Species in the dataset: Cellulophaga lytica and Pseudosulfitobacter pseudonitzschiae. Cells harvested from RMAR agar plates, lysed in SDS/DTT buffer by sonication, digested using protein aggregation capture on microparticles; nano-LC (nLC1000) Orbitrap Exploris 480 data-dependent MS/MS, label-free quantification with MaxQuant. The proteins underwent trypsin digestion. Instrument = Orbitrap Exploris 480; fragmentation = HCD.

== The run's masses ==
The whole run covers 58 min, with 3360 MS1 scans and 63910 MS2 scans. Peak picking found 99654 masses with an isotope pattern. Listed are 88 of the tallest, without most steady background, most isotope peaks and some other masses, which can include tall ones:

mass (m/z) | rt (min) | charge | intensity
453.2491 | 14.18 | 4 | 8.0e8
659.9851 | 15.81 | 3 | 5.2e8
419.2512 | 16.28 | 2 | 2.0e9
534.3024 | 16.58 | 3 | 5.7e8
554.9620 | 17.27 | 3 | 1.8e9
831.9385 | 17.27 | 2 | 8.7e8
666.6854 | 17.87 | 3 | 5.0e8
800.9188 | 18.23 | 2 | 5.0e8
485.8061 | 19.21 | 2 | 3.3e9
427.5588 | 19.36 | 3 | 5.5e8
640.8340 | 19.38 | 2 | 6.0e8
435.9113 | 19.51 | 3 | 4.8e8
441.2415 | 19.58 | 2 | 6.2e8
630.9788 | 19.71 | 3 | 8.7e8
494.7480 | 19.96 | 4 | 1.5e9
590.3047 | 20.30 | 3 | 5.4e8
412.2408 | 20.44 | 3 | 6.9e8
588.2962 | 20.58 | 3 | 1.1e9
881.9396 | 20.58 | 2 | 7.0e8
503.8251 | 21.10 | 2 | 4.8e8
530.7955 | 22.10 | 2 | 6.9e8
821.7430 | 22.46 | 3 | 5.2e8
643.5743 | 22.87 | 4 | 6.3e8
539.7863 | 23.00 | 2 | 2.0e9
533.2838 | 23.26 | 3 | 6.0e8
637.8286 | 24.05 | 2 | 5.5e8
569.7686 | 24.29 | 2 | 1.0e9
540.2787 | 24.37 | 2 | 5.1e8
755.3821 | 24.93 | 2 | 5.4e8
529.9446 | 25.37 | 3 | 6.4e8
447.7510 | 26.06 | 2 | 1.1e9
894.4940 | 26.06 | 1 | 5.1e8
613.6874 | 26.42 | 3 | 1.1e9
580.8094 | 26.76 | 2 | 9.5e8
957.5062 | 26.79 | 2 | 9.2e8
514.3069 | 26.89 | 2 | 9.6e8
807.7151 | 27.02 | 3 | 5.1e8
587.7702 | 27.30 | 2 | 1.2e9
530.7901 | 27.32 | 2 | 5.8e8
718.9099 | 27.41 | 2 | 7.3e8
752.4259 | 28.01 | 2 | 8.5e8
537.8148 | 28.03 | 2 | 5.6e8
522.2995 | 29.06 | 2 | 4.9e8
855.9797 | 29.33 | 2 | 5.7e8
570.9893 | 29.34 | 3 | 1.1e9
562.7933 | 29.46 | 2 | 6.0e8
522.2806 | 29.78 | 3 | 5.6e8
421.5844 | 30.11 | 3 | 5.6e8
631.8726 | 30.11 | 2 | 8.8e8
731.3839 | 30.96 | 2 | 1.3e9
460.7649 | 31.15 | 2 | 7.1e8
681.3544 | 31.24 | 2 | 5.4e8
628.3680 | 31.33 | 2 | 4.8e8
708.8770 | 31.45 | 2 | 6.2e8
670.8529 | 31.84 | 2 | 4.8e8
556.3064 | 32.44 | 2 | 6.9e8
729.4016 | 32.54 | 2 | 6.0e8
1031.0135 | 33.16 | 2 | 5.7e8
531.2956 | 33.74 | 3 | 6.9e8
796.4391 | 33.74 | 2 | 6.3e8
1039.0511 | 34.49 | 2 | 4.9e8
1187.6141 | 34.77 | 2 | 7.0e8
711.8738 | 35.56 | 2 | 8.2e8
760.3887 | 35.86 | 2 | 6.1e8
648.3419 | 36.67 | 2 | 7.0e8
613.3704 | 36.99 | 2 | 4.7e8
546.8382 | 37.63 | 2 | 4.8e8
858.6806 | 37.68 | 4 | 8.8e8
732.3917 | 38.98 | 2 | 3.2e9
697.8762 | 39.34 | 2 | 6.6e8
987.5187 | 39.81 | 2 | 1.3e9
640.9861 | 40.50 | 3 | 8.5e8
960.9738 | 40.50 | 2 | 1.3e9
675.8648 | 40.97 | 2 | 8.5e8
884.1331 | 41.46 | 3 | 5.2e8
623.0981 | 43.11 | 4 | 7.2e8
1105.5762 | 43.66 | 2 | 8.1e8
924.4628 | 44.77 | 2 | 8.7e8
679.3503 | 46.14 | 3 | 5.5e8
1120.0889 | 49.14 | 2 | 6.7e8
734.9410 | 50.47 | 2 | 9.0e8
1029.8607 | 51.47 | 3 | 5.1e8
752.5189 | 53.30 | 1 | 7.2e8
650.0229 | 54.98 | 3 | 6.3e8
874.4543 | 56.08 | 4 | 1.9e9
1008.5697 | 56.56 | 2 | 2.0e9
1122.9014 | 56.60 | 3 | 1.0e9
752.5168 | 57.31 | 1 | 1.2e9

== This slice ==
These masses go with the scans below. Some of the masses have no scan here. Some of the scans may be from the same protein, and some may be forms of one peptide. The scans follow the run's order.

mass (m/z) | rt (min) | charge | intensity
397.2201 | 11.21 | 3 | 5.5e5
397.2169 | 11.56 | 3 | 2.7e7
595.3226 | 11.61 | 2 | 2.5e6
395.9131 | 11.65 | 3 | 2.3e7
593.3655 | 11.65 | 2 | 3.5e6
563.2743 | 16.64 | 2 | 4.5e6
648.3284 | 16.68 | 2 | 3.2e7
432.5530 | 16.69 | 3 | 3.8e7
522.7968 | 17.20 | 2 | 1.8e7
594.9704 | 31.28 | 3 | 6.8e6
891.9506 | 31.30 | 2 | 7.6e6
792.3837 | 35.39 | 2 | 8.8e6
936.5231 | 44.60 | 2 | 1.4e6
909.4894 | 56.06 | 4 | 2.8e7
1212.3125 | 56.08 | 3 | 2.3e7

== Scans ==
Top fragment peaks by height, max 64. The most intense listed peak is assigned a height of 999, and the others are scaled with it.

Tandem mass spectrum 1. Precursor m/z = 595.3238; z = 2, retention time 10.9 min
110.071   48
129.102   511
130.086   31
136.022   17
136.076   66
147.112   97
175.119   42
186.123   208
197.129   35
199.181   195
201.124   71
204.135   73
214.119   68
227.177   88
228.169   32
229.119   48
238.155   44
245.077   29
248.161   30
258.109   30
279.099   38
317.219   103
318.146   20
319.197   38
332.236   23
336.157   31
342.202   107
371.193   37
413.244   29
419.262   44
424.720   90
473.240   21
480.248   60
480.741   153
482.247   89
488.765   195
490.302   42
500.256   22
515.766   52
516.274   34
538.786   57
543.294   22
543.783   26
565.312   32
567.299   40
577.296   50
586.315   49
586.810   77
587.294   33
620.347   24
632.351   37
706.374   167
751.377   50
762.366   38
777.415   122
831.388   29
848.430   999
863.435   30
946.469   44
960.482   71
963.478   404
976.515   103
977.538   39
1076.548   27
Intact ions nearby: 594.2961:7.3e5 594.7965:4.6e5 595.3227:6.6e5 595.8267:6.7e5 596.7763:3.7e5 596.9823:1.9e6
Possible peptides: {"LLDAASEASKGK": "very high, 99%"}
From: Adenylosuccinate synthetase (purA, F0RH76)
Fragment matches:
129.102	y1-18
130.086	y1-17
147.112	y1
186.123	y2-18
199.181	a2
204.135	y2
227.177	b2
258.109	internal DAA
342.202	b3
371.193	internal LDAA
413.244	b4
419.262	y4
424.720	y9^2+
473.240	y10-18^2+
482.247	y10^2+
490.302	y5
538.786	y11^2+
586.315	precursor-18^2+
586.810	precursor-17^2+
706.374	y7
777.415	y8
963.478	y10
1076.548	y11

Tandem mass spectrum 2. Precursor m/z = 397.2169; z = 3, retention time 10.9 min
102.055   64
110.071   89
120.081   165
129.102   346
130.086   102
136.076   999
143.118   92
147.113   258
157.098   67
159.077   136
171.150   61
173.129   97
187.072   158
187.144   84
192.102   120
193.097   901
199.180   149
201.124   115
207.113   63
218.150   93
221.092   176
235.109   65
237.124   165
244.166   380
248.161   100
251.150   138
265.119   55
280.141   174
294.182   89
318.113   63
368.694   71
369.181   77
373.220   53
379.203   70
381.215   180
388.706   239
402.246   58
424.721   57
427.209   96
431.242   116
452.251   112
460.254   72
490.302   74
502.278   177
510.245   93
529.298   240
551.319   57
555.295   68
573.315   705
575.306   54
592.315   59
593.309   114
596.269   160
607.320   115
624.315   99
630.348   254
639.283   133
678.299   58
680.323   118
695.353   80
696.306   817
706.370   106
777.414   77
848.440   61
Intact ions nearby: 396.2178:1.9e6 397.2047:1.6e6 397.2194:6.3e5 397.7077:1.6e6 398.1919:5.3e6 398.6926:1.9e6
Same neutral mass as scan 1, at another charge and at about the same time. The peaks in common include scan 1's y1, y5, y7, y8 and y9^2+.
Possible peptides: {"LLDAASEASKGK": "high, 90%"}
From: Adenylosuccinate synthetase (purA, F0RH76)
Fragment matches:
102.055	imm(E)
129.102	y1-18
130.086	y1-17
147.113	y1
199.180	a2
424.721	y9^2+
490.302	y5
706.370	y7
777.414	y8
848.440	y9
Probably co-isolated: VGEMMTK (2+, m/z 398.19): b2 157.098, y2 248.161, y3 379.203, y4 510.245, y5 639.283, y6 696.306

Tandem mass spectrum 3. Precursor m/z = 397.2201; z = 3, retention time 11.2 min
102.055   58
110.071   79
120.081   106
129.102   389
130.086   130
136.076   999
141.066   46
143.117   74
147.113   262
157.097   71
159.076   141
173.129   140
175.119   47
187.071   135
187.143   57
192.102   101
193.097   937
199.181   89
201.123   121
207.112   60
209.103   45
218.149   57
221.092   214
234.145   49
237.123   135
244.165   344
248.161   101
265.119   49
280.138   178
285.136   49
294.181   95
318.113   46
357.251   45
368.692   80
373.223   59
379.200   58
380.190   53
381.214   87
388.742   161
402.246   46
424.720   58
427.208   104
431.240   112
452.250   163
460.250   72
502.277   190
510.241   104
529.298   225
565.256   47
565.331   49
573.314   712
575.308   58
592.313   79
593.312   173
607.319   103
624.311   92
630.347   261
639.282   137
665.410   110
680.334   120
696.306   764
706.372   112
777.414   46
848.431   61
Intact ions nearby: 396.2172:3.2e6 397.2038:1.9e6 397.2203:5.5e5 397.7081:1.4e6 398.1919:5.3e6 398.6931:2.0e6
The same neutral mass as scan 1, in a different charge state and at about the same time. The peaks in common include that scan's y1, y7, y8 and y9^2+.
Possible peptides: {"LLDAASEASKGK": "high, 90%"}
From: Adenylosuccinate synthetase (purA, F0RH76)
Fragment matches:
102.055	imm(E)
129.102	y1-18
130.086	y1-17
147.113	y1
199.181	a2
424.720	y9^2+
706.372	y7
777.414	y8
848.431	y9
Probably co-isolated: VGEMMTK (2+, m/z 398.19): b2 157.097, y2 248.161, y3 379.200, y4 510.241, y5 639.282, y6 696.306

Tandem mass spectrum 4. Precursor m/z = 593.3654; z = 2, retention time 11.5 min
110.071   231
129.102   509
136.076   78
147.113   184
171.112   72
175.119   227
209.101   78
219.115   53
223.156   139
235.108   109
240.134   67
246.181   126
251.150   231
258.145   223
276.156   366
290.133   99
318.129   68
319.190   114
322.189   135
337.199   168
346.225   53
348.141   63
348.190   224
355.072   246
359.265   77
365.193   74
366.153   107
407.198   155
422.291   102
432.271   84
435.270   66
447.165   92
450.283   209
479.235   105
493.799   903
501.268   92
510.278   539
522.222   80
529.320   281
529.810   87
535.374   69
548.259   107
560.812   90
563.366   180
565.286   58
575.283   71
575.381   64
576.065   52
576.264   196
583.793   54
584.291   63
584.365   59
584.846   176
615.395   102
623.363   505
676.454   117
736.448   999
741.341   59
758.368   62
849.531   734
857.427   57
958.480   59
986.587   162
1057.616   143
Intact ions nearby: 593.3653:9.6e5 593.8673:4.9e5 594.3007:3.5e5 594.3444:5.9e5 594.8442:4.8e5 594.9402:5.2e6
Possible peptides: {"KAHLILPTHR": "very high, 99%"}
From: Adenylosuccinate synthetase (purA, F0RH76)
Fragment matches:
110.071	imm(H)
175.119	y1
209.101	internal AH
223.156	internal HL-28
251.150	internal HL
319.190	b3-18
322.189	internal AHL
337.199	b3
422.291	a4
432.271	b4-18
435.270	internal AHLI
450.283	b4
493.799	y8^2+
510.278	y4
529.320	y9^2+
535.374	a5
563.366	b5
584.365	precursor-18^2+
584.846	precursor-17^2+
623.363	y5
676.454	b6
736.448	y6
849.531	y7
986.587	y8
1057.616	y9

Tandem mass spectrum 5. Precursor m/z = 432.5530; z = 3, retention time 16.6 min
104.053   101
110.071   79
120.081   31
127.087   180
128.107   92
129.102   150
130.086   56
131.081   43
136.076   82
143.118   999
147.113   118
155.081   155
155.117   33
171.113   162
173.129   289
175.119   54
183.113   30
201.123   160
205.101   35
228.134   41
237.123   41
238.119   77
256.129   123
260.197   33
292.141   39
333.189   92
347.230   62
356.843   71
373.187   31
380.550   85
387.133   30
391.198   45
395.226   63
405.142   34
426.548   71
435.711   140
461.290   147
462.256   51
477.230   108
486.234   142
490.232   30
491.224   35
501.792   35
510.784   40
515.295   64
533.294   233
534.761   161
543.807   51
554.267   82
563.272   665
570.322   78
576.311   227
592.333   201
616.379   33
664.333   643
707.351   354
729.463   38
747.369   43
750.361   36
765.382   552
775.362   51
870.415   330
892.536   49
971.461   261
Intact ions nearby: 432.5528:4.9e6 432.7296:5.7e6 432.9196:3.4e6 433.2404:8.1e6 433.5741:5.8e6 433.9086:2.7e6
Possible peptides: {"GIGPTYMDKTGR": "very high, 99%"}
From: Adenylosuccinate synthetase (purA, F0RH76)
Fragment matches:
104.053	imm(M)
127.087	internal GP-28
136.076	imm(Y)
143.118	a2
155.081	internal GP
171.113	b2
175.119	y1
228.134	b3
238.119	internal GPT-18
256.129	internal GPT
333.189	y3
356.843	y9^3+
426.548	precursor-18^3+
435.711	y7^2+
477.230	y8-18^2+
486.234	y8^2+
534.761	y9^2+
554.267	y10-18^2+
563.272	y10^2+
576.311	y5
707.351	y6
870.415	y7
971.461	y8
Probably co-isolated: VTMADSIK (2+, m/z 432.73): y1 147.113, b2 201.123, y2 260.197, y3 347.230, y4 462.256, y5 533.294, y6 664.333, y7 765.382

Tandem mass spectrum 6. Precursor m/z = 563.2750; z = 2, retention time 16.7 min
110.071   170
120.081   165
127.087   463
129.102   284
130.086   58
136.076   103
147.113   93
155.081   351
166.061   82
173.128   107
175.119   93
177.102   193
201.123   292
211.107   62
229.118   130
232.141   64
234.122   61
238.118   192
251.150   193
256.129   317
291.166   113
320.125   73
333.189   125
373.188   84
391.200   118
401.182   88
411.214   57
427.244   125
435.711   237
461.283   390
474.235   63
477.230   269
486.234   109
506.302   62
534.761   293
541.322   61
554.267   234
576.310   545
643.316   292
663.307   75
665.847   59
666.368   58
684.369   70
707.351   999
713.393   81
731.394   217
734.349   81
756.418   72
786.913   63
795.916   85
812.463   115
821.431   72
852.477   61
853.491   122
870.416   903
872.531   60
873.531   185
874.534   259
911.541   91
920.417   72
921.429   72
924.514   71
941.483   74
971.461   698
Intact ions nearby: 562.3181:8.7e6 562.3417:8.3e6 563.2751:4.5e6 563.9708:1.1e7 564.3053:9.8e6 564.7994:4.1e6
Against scan 5, the neutral mass is about 170.10 Da lighter. The peaks in common include that scan's y3, y5, y6, y7, y7^2+, y8, y8^2+ and y9^2+.
Possible peptides: {"GPTYMDKTGR": "very high, 99%"}
From: Adenylosuccinate synthetase (purA, F0RH76)
Fragment matches:
127.087	a2
136.076	imm(Y)
155.081	b2
175.119	y1
232.141	y2
238.118	b3-18
256.129	b3
333.189	y3
401.182	b4-18
435.711	y7^2+
461.283	y4
477.230	y8-18^2+
486.234	y8^2+
534.761	y9^2+
554.267	precursor-18^2+
576.310	y5
707.351	y6
870.416	y7
971.461	y8

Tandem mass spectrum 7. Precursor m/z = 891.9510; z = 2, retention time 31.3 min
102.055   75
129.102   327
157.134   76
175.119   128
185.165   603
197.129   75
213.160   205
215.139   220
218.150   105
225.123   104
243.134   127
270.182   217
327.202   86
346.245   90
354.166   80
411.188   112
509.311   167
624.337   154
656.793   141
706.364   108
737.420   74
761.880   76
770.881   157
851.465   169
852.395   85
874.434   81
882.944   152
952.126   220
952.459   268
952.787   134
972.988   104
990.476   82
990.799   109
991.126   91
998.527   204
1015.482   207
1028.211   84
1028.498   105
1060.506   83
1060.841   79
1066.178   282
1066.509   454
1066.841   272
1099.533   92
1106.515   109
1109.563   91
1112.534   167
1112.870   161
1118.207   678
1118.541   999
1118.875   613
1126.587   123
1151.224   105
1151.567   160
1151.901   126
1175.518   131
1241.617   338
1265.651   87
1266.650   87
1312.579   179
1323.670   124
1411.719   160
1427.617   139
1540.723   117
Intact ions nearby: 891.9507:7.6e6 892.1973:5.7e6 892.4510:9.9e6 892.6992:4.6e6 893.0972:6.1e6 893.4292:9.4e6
Possible peptides: {"ELEGLDQFNIDYKAK": "very high, 99%"}
From: Adenylosuccinate synthetase (purA, F0RH76)
Fragment matches:
102.055	a1
129.102	y1-18
215.139	a2
218.150	y2
225.123	b2-18
243.134	b2
346.245	y3
354.166	b3-18
411.188	b4-18
509.311	y4
624.337	y5
706.364	y12^2+
737.420	y6
761.880	y13-18^2+
770.881	y13^2+
851.465	y7
882.944	precursor-18^2+
998.527	y8
1109.563	y9-17
1126.587	y9
1241.617	y10
1411.719	y12

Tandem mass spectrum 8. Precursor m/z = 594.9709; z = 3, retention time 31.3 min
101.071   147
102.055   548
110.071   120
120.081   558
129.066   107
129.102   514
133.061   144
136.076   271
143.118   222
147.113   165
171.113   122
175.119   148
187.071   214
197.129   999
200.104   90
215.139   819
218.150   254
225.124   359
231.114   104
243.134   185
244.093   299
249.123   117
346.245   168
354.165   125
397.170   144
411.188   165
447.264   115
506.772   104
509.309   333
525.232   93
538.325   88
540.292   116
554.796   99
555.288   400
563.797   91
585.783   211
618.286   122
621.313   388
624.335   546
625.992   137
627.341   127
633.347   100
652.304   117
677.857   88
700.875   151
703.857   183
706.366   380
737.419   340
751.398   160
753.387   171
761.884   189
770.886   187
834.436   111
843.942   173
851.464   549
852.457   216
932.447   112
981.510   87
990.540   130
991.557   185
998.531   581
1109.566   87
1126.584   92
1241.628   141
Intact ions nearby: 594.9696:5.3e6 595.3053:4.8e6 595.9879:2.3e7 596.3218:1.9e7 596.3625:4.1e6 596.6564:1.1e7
The same neutral mass as scan 7, in a different charge state and at about the same time. Shared peaks include that scan's y4, y5, y6, y7, y8, y9, y12^2+ and y13^2+.
Possible peptides: {"ELEGLDQFNIDYKAK": "very high, 99%"}
From: Adenylosuccinate synthetase (purA, F0RH76)
Fragment matches:
101.071	imm(Q)
102.055	a1
120.081	imm(F)
129.102	y1-18
136.076	imm(Y)
143.118	internal GL-28
147.113	y1
171.113	internal GL
187.071	internal EG
215.139	a2
218.150	y2
225.124	b2-18
243.134	b2
244.093	internal DQ
346.245	y3
354.165	b3-18
411.188	b4-18
509.309	y4
554.796	y9-18^2+
555.288	y9-17^2+
563.797	y9^2+
621.313	y10^2+
624.335	y5
677.857	y11^2+
706.366	y12^2+
737.419	y6
761.884	y13-18^2+
770.886	y13^2+
834.436	y7-17
851.464	y7
981.510	y8-17
998.531	y8
1109.566	y9-17
1126.584	y9

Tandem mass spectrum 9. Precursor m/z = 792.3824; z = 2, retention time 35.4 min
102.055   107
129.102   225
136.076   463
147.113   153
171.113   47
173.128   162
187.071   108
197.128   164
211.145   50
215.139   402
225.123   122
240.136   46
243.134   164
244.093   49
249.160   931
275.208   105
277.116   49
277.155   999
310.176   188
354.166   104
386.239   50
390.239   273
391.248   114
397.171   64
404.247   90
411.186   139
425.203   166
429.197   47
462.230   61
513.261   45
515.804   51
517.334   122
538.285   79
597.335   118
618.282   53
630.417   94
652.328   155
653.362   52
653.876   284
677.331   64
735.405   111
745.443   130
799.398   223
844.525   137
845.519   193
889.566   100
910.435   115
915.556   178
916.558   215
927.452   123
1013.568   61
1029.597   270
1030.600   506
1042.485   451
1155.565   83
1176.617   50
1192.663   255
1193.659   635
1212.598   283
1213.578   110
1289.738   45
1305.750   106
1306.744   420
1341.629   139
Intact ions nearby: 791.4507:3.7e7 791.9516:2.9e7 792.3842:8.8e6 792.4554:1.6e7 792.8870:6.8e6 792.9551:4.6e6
Compared with scan 7, the neutral mass is about 199.14 Da lighter. Shared peaks include scan 7's b2. Moved by the same mass: scan 7's y3 to 147.113 (y1 here), y4 to 310.176 (y2 here), y5 to 425.203 (y3 here), y6 to 538.285 (y4 here), y7 to 652.328 (y5 here).
Possible peptides: {"ELEGLDQFNIDYK": "very high, 99%"}
From: Adenylosuccinate synthetase (purA, F0RH76)
Fragment matches:
102.055	a1
129.102	y1-18
136.076	imm(Y)
147.113	y1
215.139	a2
225.123	b2-18
243.134	b2
310.176	y2
354.166	b3-18
411.186	b4-18
425.203	y3
429.197	b4
538.285	y4
652.328	y5
799.398	y6
910.435	y7-17
927.452	y7
1042.485	y8
1155.565	y9
1212.598	y10
1341.629	y11
Probably co-isolated: LYLYNAVDIIEKK (2+, m/z 791.45): y2 275.208, b2 277.155, b3 390.239, y3 404.247, y4 517.334, y5 630.417, y6 745.443, y8 915.556, y9 1029.597, y10 1192.663

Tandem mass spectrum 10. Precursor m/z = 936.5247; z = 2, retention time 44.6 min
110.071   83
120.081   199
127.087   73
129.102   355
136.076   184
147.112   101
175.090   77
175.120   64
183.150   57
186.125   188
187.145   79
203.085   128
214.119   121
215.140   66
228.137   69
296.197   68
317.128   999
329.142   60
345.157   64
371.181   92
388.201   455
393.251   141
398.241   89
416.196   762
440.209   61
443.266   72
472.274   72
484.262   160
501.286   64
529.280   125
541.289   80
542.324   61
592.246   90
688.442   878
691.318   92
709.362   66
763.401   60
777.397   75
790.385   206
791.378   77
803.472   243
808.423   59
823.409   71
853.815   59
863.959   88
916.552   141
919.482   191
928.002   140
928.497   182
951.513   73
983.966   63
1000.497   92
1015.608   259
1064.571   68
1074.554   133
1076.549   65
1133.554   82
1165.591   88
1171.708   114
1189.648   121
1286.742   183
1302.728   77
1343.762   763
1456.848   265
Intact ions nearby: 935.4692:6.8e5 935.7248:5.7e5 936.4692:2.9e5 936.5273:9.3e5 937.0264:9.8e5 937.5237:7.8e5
Possible peptides: {"AMNVIGN[Deamidated]GVVIDPVVFVK": "very high, 99%"}
From: Adenylosuccinate synthetase (purA, F0RH76)
Fragment matches:
120.081	imm(F)
129.102	y1-18
147.112	y1
175.090	a2
186.125	internal NV-28
203.085	b2
214.119	internal NV
296.197	internal PVV
317.128	b3
388.201	a4
393.251	y3
416.196	b4
443.266	internal PVVF
501.286	a5
529.280	b5
688.442	y6
803.472	y7
916.552	y8
928.002	precursor-17^2+
928.497	precursor-17^2+ isotope
1015.608	y9
1171.708	y11
1286.742	y12
1343.762	y13
1456.848	y14

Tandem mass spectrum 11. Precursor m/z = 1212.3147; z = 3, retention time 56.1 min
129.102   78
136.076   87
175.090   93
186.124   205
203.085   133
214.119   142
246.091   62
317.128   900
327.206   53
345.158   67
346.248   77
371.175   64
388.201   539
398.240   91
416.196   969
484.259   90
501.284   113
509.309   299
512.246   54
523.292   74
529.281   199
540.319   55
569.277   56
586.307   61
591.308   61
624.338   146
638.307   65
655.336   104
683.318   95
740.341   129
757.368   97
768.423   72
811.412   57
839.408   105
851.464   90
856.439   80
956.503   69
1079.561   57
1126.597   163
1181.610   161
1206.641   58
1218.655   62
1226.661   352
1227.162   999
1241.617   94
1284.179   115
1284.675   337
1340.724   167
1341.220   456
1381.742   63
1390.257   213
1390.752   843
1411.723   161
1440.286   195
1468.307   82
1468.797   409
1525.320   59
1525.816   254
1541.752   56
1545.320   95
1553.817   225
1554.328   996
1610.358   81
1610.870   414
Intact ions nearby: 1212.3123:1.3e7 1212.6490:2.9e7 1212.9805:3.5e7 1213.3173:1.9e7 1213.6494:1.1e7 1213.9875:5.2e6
Against scan 8, this peptide measures about 1852.03 Da heavier. The peaks in common include scan 8's y3, y4, y5, y7 and y9.
Possible peptides: {"AMNVIGNGVVIDPVVFVKELEGLDQFNIDYKAK": "very high, 99%"}
From: Adenylosuccinate synthetase (purA, F0RH76)
Fragment matches:
129.102	y1-18
136.076	imm(Y)
175.090	a2
186.124	internal NV-28
203.085	b2
214.119	internal NV
246.091	internal MN
317.128	b3
327.206	internal NVI
345.158	internal MNV
346.248	y3
388.201	a4
416.196	b4
501.284	a5
509.309	y4
529.281	b5
569.277	b6-17
586.307	b6
624.338	y5
683.318	b7-17
740.341	b8-17
757.368	b8
839.408	b9-17
851.464	y7
856.439	b9
1126.597	y9
1206.641	precursor-17^3+
1226.661	y21^2+
1227.162	y21^2+ isotope
1241.617	y10
1284.179	y22^2+
1284.675	y22^2+ isotope
1340.724	y23^2+
1341.220	y23^2+ isotope
1381.742	y24-17^2+
1390.257	y24^2+
1411.723	y12
1468.307	y26^2+
1525.320	y27^2+
1545.320	y28-17^2+
1553.817	y28^2+
1610.358	y29^2+

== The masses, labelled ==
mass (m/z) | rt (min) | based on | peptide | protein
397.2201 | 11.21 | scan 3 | LLDAASEASKGK | purA
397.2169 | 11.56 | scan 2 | LLDAASEASKGK | purA
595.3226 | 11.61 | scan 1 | LLDAASEASKGK | purA
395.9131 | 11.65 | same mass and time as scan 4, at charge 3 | KAHLILPTHR | purA
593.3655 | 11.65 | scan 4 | KAHLILPTHR | purA
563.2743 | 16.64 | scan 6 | GPTYMDKTGR | purA
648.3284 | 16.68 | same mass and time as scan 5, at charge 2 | GIGPTYMDKTGR | purA
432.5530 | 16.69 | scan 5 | GIGPTYMDKTGR | purA
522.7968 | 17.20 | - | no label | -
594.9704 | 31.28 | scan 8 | ELEGLDQFNIDYKAK | purA
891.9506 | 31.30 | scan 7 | ELEGLDQFNIDYKAK | purA
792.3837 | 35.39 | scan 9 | ELEGLDQFNIDYK | purA
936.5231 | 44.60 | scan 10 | AMNVIGN[Deamidated]GVVIDPVVFVK | purA
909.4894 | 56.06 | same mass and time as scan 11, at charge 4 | AMNVIGNGVVIDPVVFVKELEGLDQFNIDYKAK | purA
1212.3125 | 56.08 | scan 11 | AMNVIGNGVVIDPVVFVKELEGLDQFNIDYKAK | purA

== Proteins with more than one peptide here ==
- Scans 1, 2, 3, 4, 5, 6, 7, 8, 9, 10 and 11: 8 peptides of Adenylosuccinate synthetase (purA, F0RH76). These scans cover residues 64-96, 102-123 and 132-143 of its 423 residues.